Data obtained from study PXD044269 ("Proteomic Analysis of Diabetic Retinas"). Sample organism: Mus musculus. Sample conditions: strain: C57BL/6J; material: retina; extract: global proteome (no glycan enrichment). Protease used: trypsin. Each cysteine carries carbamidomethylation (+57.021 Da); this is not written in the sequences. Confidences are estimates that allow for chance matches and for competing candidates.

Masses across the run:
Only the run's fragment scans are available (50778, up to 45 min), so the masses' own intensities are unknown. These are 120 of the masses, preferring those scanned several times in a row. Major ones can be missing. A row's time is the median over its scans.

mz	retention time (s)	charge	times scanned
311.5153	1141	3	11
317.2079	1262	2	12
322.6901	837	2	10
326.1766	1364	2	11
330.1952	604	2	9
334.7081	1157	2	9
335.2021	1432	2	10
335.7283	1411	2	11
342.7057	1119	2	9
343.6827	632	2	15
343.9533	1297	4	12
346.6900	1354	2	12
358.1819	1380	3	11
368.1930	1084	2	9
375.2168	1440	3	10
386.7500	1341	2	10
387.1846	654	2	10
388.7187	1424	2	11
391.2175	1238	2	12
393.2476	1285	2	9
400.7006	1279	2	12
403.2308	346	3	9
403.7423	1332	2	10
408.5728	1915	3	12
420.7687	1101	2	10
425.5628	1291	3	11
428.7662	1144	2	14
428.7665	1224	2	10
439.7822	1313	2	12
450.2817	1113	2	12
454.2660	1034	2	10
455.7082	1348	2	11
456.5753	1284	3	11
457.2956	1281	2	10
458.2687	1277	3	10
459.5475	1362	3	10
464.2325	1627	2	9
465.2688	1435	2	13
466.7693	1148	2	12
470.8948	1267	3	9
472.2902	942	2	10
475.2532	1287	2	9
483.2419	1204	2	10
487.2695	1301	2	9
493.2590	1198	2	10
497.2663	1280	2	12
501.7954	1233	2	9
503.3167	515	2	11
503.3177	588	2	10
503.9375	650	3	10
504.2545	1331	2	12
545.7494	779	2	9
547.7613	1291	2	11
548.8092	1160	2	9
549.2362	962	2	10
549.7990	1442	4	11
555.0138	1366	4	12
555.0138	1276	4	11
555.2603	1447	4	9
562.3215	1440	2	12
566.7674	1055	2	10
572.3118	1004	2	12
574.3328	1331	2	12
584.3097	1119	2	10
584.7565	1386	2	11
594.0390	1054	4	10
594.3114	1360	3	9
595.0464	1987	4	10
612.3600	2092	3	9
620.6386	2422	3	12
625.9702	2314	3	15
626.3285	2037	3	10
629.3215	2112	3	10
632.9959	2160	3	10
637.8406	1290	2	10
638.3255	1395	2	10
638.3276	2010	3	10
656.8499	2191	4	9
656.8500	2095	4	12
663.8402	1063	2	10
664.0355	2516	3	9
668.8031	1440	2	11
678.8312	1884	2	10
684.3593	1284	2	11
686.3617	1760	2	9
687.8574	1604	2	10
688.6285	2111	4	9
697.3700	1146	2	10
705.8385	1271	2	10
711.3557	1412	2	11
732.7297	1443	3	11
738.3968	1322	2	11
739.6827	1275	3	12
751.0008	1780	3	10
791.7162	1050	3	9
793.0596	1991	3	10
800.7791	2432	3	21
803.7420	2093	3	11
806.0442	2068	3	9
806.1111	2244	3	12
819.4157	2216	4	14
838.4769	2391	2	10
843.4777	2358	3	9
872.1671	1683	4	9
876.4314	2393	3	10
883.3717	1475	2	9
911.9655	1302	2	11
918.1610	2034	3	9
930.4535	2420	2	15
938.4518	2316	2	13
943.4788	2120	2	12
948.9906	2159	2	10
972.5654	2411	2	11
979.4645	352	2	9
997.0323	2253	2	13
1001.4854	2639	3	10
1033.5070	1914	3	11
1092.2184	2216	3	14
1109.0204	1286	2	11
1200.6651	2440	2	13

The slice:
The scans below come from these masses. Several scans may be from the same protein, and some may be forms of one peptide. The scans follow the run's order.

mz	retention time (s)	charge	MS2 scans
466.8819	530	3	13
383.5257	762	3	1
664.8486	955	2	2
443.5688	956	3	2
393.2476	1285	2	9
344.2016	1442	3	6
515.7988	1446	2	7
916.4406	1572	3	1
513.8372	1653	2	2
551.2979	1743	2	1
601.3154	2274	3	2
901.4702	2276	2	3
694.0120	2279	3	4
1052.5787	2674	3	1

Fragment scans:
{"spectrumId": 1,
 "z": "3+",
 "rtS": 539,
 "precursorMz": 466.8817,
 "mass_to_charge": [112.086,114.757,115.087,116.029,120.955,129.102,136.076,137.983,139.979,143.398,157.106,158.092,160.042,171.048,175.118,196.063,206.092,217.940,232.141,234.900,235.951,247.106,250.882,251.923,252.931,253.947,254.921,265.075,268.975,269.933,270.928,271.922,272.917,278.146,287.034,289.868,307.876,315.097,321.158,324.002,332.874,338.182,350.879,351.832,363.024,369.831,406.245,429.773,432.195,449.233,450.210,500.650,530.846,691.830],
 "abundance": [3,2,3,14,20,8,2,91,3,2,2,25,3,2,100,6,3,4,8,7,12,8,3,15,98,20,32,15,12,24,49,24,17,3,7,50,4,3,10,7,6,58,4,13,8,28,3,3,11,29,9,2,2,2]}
Annotation: no assignments
Ranking: no reliable match

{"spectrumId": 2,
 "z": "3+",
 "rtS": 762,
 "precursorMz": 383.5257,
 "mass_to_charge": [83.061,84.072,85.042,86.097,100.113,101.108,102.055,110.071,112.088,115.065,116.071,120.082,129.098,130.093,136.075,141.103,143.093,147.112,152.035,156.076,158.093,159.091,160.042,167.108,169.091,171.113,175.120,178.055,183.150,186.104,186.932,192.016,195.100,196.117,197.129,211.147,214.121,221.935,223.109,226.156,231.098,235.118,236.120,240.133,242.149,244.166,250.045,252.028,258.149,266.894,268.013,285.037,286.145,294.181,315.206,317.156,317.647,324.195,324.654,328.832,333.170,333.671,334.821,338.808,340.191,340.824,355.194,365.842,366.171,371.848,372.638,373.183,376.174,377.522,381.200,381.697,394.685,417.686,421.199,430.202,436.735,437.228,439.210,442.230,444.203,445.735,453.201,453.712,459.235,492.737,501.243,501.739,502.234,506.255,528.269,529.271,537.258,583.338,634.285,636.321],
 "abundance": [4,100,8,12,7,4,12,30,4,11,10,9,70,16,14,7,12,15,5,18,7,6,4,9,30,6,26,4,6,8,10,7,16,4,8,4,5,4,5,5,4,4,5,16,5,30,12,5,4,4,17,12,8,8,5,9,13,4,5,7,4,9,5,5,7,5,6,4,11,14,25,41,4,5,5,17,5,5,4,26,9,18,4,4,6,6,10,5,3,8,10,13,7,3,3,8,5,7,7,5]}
Annotation: 147.112 y1, 244.166 y2, 258.149 y5(2+), 634.285 b6, 226.156 y2-H2O, 377.522 prec-H2O(3+), 101.108 immonium K
Ranking:
  CVSSVTPSSPK (probable)
Source protein: Cilia- and flagella-associated protein 97 (Cfap97, Q6ZPR1)

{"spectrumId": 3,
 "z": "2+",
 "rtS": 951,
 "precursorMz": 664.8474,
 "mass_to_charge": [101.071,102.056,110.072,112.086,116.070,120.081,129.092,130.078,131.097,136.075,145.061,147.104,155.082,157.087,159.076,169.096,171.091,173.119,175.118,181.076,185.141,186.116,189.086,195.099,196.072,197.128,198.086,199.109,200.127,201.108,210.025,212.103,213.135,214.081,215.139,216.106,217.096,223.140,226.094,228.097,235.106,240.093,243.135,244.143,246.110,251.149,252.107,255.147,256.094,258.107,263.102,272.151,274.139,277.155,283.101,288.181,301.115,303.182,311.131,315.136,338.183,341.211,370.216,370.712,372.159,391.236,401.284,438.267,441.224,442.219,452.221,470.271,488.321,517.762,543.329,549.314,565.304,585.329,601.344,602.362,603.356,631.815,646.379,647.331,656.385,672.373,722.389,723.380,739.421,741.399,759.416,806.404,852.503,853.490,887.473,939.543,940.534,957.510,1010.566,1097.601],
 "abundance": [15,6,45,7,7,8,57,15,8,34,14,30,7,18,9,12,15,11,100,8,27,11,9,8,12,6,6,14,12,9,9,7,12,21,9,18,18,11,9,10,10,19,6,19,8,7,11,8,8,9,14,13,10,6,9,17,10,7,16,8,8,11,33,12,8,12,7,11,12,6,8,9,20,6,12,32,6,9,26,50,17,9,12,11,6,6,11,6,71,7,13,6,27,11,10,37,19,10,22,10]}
Annotation: 175.118 y1, 401.284 y3, 488.321 y4, 602.362 y5, 739.421 y6, 370.216 y6(2+), 852.503 y7, 939.543 y8, 470.271 y8(2+), 1010.566 y9, 1097.601 y10, 549.314 y10(2+), 145.061 b2, 585.329 y5-NH3, 722.389 y6-NH3, 214.081 b3-H2O, 301.115 b4-H2O, 372.159 b5-H2O, 228.097 internal SSA-H2O, 246.110 internal SSA, 338.183 internal SLH, 110.072 immonium H, 112.086 immonium R-NH3
Ranking:
  GSSSASLHNSIIR (secure)
Source protein: Sodium/potassium/calcium exchanger 1 (Slc24a1, Q91WD8)

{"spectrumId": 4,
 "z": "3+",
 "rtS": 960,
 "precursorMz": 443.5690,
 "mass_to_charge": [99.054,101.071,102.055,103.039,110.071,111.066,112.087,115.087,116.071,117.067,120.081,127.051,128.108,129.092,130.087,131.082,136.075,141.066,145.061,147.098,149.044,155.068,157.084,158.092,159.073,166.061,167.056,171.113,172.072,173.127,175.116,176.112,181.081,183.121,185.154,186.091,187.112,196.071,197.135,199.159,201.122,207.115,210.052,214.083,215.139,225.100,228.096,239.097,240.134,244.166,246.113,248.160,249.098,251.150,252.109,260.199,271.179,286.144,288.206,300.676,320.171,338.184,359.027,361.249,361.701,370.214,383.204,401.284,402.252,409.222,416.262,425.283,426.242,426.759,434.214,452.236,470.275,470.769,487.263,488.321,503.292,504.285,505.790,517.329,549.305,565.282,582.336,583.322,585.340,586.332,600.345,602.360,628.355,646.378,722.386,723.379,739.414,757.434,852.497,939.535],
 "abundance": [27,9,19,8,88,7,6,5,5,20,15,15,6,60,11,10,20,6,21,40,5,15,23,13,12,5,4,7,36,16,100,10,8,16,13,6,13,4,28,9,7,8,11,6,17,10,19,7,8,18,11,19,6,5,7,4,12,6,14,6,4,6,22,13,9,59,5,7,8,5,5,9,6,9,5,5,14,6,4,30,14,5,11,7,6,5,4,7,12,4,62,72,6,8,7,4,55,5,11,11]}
Same neutral mass as scan 3, at another charge and at about the same time. Shared peaks include scan 3's y4, y5, y6, y6(2+), y7, y8, y8(2+) and y10(2+).
Annotation: 175.116 y1, 288.206 y2, 401.284 y3, 488.321 y4, 602.360 y5, 739.414 y6, 370.214 y6(2+), 852.497 y7, 426.759 y7(2+), 939.535 y8, 470.275 y8(2+), 505.790 y9(2+), 549.305 y10(2+), 145.061 b2, 158.092 y1-NH3, 271.179 y2-NH3, 585.340 y5-NH3, 722.386 y6-NH3, 361.701 y6-NH3(2+), 127.051 b2-H2O, 214.083 b3-H2O, 117.067 a2, 173.127 internal SL-CO, 201.122 internal SL, 251.150 internal LH, 252.109 internal HN, 320.171 internal SLH-H2O, 338.184 internal SLH, 409.222 internal ASLH, 110.071 immonium H, 112.087 immonium R-NH3
Ranking:
  GSSSASLHNSIIR (secure)
Source protein: Sodium/potassium/calcium exchanger 1 (Slc24a1, Q91WD8)

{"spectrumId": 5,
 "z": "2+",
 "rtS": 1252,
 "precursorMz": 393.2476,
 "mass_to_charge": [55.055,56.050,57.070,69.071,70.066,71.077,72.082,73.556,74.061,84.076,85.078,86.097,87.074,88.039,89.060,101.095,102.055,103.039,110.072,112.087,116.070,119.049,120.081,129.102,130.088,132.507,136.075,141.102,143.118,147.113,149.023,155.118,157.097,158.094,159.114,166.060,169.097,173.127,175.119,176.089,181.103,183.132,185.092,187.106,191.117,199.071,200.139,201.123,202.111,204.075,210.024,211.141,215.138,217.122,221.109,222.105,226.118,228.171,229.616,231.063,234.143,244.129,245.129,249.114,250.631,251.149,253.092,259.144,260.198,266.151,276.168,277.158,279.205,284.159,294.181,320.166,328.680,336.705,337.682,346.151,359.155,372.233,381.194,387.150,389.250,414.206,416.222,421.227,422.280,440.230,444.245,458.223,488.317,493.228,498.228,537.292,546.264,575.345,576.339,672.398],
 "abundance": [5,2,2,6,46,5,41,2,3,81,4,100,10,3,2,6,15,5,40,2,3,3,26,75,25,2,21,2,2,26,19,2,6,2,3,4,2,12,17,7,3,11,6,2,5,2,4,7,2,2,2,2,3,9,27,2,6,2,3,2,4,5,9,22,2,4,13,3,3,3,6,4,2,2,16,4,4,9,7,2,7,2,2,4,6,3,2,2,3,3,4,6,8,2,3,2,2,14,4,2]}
Annotation: 175.119 y1, 276.168 y2, 389.250 y3, 488.317 y4, 575.345 y5, 672.398 y6, 336.705 y6(2+), 211.141 b2, 158.094 y1-NH3, 259.144 y2-NH3, 266.151 internal PSV-H2O, 284.159 internal PSV, 70.066 immonium P, 72.082 immonium V, 74.061 immonium T, 86.097 immonium L/I, 112.087 immonium R-NH3
Ranking:
  LPSVLTR (secure)
Source protein: Sodium/potassium/calcium exchanger 1 (Slc24a1, Q91WD8) (or a close relative)

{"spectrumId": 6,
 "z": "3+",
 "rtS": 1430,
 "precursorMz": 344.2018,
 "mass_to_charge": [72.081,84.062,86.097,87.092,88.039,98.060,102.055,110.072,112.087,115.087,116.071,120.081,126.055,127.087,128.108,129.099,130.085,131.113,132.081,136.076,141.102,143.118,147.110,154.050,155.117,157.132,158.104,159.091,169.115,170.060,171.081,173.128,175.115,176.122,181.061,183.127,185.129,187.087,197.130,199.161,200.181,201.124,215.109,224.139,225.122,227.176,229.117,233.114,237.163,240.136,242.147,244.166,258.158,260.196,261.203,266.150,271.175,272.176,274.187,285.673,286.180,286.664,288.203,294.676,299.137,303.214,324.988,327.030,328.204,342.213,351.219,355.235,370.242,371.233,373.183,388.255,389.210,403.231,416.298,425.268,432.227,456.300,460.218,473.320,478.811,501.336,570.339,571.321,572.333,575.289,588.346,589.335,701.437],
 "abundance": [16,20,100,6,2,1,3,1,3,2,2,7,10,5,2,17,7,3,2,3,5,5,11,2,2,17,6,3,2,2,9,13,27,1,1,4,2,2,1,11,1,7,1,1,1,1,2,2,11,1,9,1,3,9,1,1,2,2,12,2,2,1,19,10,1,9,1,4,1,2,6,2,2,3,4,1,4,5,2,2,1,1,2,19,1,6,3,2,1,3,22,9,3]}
Annotation: 303.214 y2, 416.298 y3, 473.320 y4, 237.163 y4(2+), 588.346 y5, 294.676 y5(2+), 701.437 y6, 351.219 y6(2+), 272.176 y7(3+), 570.339 y5-H2O, 571.321 y5-NH3, 285.673 y5-H2O(2+), 342.213 y6-H2O(2+), 102.055 a1, 86.097 immonium L/I, 88.039 immonium D, 112.087 immonium R-NH3
Ranking:
  ESLIDGIKR (favoured)
  ESILDGLKR (outside chance)
Mass alone cannot separate the I and L versions.
Source protein: Adenosylhomocysteinase (Ahcy, P50247) (or a close relative)

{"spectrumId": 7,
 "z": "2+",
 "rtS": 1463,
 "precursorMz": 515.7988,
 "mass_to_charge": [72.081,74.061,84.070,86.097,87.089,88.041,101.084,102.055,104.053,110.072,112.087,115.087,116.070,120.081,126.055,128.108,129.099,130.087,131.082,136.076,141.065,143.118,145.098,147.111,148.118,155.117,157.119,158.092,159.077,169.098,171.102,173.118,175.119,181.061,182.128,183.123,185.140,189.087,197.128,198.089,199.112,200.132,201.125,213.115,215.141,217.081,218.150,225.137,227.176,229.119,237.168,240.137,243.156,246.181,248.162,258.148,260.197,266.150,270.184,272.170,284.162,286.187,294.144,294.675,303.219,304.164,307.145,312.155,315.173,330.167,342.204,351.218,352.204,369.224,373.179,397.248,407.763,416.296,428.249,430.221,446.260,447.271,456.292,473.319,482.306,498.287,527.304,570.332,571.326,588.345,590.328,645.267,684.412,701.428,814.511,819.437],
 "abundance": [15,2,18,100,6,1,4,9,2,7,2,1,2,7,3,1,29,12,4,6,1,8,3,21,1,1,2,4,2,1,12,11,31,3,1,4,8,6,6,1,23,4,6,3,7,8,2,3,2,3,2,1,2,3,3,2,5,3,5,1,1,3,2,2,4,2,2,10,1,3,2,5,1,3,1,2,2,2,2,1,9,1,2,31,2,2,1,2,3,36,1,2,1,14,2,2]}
Annotation: 175.119 y1, 416.296 y3, 473.319 y4, 588.345 y5, 294.675 y5(2+), 701.428 y6, 351.218 y6(2+), 814.511 y7, 407.763 y7(2+), 217.081 b2, 330.167 b3, 158.092 y1-NH3, 286.187 y2-NH3, 456.292 y4-NH3, 570.332 y5-H2O, 571.326 y5-NH3, 684.412 y6-NH3, 312.155 b3-H2O, 102.055 a1, 189.087 a2, 201.125 internal SL, 227.176 internal LI, 229.119 internal ID, 342.204 internal LID, 86.097 immonium L/I, 88.041 immonium D, 112.087 immonium R-NH3
Ranking:
  ESLIDGIKR (favoured)
  ESILDGLKR (outside chance)
Mass alone cannot separate the I and L versions.
Source protein: Adenosylhomocysteinase (Ahcy, P50247) (or a close relative)

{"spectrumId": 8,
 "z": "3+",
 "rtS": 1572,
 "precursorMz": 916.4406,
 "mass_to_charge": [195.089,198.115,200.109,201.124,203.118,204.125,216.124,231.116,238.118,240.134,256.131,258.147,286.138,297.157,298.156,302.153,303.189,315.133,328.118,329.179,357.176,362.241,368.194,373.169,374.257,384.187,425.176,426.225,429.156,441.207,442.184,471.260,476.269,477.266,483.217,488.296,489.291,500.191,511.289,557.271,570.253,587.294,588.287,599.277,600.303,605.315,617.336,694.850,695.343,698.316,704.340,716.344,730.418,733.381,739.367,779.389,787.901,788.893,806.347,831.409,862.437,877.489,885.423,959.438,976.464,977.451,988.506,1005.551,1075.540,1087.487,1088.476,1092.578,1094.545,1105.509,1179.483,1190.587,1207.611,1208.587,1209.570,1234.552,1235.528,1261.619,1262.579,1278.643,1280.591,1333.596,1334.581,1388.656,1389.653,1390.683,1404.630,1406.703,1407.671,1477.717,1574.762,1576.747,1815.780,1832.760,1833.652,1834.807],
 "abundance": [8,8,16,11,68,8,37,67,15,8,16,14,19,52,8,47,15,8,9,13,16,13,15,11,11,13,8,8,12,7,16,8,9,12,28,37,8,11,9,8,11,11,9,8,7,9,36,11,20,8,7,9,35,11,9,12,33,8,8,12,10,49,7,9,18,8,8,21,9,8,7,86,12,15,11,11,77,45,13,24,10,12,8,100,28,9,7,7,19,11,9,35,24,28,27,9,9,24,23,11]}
Annotation: 362.241 y3, 477.266 y4, 605.315 y5, 733.381 y6, 862.437 y7, 976.464 y8, 1105.509 y9, 1234.552 y10, 231.116 b2, 302.153 b3, 587.294 b6, 959.438 y8-NH3, 1087.487 y9-H2O, 1088.476 y9-NH3, 1815.780 y16-NH3, 203.118 a2
Ranking:
  VMALGDLSKPSEDAVEENEQQDSKK (probable)
Source protein: Sodium/potassium/calcium exchanger 1 (Slc24a1, Q91WD8)

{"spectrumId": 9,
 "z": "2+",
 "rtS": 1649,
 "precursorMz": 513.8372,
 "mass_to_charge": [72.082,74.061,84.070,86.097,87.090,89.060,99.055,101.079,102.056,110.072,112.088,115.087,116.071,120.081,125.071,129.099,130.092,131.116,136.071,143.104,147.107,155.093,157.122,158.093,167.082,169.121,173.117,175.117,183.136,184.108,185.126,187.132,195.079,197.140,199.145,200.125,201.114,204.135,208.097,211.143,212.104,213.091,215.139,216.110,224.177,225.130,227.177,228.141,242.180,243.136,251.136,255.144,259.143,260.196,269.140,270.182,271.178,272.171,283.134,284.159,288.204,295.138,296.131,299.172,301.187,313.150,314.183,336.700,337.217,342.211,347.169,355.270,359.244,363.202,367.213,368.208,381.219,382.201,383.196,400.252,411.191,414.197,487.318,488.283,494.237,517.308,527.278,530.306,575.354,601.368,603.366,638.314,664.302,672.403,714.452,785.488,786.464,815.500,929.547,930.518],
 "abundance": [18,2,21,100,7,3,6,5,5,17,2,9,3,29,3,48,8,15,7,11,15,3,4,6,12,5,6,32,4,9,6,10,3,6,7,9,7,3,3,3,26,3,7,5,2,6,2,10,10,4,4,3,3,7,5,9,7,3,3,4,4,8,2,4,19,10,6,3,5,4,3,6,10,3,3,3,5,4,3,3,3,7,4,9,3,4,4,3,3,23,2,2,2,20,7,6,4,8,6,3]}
Relative to scan 5, this peptide measures about 241.18 Da heavier. Shared peaks include that scan's y1, y5, y6 and y6(2+).
Annotation: 175.117 y1, 575.354 y5, 672.403 y6, 336.700 y6(2+), 785.488 y7, 355.270 b3, 270.182 b5(2+), 158.093 y1-NH3, 259.143 y2-NH3, 224.177 b2-H2O, 284.159 internal PSV, 72.082 immonium V, 74.061 immonium T, 86.097 immonium L/I, 112.088 immonium R-NH3
Ranking:
  LKLPSVLTR (probable)
Source protein: Sodium/potassium/calcium exchanger 1 (Slc24a1, Q91WD8)

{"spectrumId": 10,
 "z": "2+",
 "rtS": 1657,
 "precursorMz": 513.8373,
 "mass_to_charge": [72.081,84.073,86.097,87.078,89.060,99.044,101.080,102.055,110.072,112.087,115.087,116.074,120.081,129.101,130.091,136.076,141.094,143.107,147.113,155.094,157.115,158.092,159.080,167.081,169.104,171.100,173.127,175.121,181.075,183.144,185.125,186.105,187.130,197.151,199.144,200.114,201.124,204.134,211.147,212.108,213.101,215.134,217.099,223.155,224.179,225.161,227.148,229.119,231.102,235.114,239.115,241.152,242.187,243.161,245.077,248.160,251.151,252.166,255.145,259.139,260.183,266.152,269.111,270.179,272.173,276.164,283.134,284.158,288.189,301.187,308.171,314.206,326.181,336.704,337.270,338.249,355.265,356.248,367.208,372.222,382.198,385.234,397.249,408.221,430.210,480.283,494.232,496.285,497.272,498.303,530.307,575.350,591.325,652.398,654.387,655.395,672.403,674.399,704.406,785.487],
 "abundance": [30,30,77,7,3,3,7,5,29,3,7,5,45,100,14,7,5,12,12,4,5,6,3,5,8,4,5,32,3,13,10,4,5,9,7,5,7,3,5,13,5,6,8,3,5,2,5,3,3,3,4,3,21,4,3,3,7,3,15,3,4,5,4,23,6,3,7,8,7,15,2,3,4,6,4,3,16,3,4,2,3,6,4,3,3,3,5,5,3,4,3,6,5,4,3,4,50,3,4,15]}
Same precursor as scan 9 and at about the same time. Shared peaks include scan 9's b3, b5(2+), y1, y5, y6, y6(2+) and y7.
Annotation: 175.121 y1, 276.164 y2, 575.350 y5, 672.403 y6, 336.704 y6(2+), 785.487 y7, 242.187 b2, 355.265 b3, 270.179 b5(2+), 158.092 y1-NH3, 259.139 y2-NH3, 372.222 y3-NH3, 654.387 y6-H2O, 224.179 b2-H2O, 225.161 b2-NH3, 338.249 b3-NH3, 266.152 internal PSV-H2O, 284.158 internal PSV, 314.206 internal VLT, 72.081 immonium V, 86.097 immonium L/I, 112.087 immonium R-NH3
Ranking:
  LKLPSVLTR (probable)
Source protein: Sodium/potassium/calcium exchanger 1 (Slc24a1, Q91WD8)

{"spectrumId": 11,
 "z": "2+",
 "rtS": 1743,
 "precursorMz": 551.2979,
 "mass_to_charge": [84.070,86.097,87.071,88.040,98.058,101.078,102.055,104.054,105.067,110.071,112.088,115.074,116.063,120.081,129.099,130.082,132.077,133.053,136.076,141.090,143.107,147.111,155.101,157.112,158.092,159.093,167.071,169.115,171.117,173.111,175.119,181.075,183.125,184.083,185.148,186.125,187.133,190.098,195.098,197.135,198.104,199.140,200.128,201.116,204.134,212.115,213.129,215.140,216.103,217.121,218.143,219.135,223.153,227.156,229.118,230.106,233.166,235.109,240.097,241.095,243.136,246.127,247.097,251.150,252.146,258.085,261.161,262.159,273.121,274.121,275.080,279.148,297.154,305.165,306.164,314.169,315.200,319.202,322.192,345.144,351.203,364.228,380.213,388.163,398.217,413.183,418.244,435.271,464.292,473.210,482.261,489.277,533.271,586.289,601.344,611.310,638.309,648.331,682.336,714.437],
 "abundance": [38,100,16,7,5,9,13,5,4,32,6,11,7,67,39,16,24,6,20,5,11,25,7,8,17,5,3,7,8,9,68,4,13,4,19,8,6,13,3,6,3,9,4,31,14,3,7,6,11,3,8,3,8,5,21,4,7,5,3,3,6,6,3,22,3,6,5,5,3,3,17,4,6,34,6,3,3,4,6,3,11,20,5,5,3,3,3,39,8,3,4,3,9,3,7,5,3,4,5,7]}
Annotation: 147.111 y1, 204.134 y2, 351.203 y3, 464.292 y4, 601.344 y5, 714.437 y6, 275.080 b2, 388.163 b3, 638.309 b5, 186.125 y2-H2O, 398.217 internal HLF, 86.097 immonium L/I, 110.071 immonium H, 120.081 immonium F
Ranking:
  NCILHLFGK (secure)
Source protein: Medium-wave-sensitive opsin 1 (Opn1mw, O35599)

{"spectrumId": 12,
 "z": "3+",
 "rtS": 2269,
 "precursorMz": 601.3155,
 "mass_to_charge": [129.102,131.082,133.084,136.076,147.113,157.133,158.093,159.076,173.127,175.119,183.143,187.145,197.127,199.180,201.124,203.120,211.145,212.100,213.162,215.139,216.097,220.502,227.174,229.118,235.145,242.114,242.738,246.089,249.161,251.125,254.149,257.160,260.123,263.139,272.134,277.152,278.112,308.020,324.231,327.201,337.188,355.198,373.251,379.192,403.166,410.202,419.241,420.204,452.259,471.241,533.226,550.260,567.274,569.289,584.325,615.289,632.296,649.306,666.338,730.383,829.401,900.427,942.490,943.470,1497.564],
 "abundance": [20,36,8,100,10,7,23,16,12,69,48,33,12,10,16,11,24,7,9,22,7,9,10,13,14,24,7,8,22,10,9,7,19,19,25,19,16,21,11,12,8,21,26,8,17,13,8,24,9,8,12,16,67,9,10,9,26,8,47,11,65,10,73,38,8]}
Annotation: 175.119 y1, 420.204 y3, 567.274 y4, 666.338 y5, 829.401 y6, 942.490 y7, 159.076 b2, 260.123 b3, 158.093 y1-NH3, 272.134 y2-NH3, 649.306 y5-NH3, 242.114 b3-H2O, 355.198 b4-H2O, 632.296 b6-H2O, 131.082 a2, 187.145 internal TI-CO, 197.127 internal TI-H2O, 199.180 internal II-CO, 211.145 internal PI, 215.139 internal TI, 227.174 internal II, 235.145 internal YV-CO, 246.089 internal MN, 249.161 internal IY-CO, 263.139 internal YV, 277.152 internal IY, 278.112 internal YN, 136.076 immonium Y
Ranking:
  SATIYNPIIYVFMNR (secure)
Source protein: Medium-wave-sensitive opsin 1 (Opn1mw, O35599)

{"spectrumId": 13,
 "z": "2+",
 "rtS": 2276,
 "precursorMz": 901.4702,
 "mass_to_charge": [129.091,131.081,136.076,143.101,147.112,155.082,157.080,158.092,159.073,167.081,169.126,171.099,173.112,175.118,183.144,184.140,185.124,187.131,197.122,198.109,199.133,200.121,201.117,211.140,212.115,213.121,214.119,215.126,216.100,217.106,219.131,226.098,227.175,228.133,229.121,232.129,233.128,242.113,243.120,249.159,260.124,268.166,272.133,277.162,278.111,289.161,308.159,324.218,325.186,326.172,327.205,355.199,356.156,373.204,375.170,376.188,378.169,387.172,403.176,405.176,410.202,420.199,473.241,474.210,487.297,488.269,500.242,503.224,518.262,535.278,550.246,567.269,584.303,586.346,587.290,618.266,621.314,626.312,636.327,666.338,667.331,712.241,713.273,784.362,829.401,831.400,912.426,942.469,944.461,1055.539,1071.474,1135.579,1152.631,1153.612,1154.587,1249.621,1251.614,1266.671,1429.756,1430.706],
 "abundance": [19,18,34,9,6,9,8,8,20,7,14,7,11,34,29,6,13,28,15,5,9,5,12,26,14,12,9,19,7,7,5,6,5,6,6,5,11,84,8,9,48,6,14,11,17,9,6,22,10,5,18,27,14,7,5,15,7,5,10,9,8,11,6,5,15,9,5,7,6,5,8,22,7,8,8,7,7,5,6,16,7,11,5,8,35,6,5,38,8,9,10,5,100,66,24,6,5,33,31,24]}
The same neutral mass as scan 12, at another charge and at about the same time. Shared peaks include scan 12's b3, y1, y3, y4, y5, y6 and y7.
Annotation: 175.118 y1, 289.161 y2, 420.199 y3, 567.269 y4, 666.338 y5, 829.401 y6, 942.469 y7, 1152.631 y9, 1266.671 y10, 1429.756 y11, 260.124 b3, 373.204 b4, 158.092 y1-NH3, 272.133 y2-NH3, 403.176 y3-NH3, 550.246 y4-NH3, 1135.579 y9-NH3, 1249.621 y10-NH3, 242.113 b3-H2O, 355.199 b4-H2O, 518.262 b5-H2O, 131.081 a2, 232.129 a3, 227.175 internal II, 278.111 internal YN, 325.186 internal NPI, 136.076 immonium Y
Ranking:
  SATIYNPIIYVFMNR (secure)
Source protein: Medium-wave-sensitive opsin 1 (Opn1mw, O35599)

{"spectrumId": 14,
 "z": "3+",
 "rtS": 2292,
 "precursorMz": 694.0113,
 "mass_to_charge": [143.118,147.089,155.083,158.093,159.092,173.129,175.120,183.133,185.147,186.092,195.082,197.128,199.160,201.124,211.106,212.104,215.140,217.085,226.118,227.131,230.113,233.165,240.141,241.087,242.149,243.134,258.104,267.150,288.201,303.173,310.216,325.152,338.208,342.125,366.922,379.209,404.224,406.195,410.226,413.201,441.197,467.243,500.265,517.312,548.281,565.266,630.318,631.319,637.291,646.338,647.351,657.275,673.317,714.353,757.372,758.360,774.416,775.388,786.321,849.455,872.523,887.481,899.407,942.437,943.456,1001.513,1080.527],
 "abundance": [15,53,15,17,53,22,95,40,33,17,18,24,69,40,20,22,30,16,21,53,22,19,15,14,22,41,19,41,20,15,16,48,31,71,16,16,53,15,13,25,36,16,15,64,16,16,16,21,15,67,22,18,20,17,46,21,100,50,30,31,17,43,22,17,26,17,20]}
Annotation: no assignments
Ranking: unidentified

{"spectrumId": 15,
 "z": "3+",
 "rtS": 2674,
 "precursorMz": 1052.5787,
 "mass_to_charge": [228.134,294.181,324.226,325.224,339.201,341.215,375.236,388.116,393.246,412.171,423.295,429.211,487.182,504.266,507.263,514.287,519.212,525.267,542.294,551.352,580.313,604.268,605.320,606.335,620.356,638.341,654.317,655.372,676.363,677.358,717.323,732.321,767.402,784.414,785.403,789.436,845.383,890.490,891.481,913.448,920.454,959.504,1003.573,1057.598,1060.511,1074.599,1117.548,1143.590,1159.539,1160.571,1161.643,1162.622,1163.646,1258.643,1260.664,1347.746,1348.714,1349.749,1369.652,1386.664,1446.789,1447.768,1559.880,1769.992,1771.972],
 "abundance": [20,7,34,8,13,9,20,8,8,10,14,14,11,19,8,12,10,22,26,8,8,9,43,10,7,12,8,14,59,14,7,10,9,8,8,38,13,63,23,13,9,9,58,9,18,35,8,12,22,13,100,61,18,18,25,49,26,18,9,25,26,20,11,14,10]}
Annotation: 375.236 y3, 605.320 y5, 676.363 y6, 789.436 y7, 890.490 y8, 1003.573 y9, 1074.599 y10, 1161.643 y11, 1347.746 y13, 1446.789 y14, 1559.880 y15, 228.134 b3, 429.211 b5, 542.294 b6, 655.372 b7, 784.414 b8, 913.448 b9, 1060.511 b10, 1258.643 b12, 1057.598 y10-NH3, 525.267 b6-NH3, 638.341 b7-NH3, 767.402 b8-NH3, 1369.652 b13-NH3, 324.226 internal PLL, 339.201 internal QPL, 341.215 internal NIL, 423.295 internal PLLV, 519.212 internal LEEM(+15.99)
Ranking:
  GGISNILEEM(+15.99)VVQPLLVSVSALTLATETVR (secure)
Source protein: T-complex protein 1 subunit delta (Cct4, P80315)

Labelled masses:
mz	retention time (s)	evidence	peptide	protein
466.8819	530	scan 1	unknown	-
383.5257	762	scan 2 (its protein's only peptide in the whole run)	CVSSVTPSSPK	Cfap97 (rests on one peptide)
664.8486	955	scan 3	GSSSASLHNSIIR	Slc24a1
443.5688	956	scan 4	GSSSASLHNSIIR	Slc24a1
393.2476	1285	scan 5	LPSVLTR	Slc24a1 (or a close relative)
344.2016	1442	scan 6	ESLIDGIKR (I or L uncertain)	Ahcy (or a close relative)
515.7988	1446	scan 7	ESLIDGIKR (I or L uncertain)	Ahcy (or a close relative)
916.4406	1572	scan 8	VMALGDLSKPSEDAVEENEQQDSKK	Slc24a1
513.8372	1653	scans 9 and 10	LKLPSVLTR	Slc24a1
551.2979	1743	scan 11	NCILHLFGK	Opn1mw
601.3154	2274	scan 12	SATIYNPIIYVFMNR	Opn1mw
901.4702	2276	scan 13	SATIYNPIIYVFMNR	Opn1mw
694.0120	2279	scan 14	unknown	-
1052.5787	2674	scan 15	GGISNILEEM(+15.99)VVQPLLVSVSALTLATETVR	Cct4

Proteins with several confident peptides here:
- Scans 3, 4, 5, 8, 9 and 10: 4 peptides of Sodium/potassium/calcium exchanger 1 (Slc24a1, Q91WD8). These scans cover residues 589-635 of its 1130 residues. 1 of the peptides could also come from a close relative.
- Scans 11, 12 and 13: 2 peptides of Medium-wave-sensitive opsin 1 (Opn1mw, O35599). These scans cover residues 308-322 and 326-334 of its 359 residues.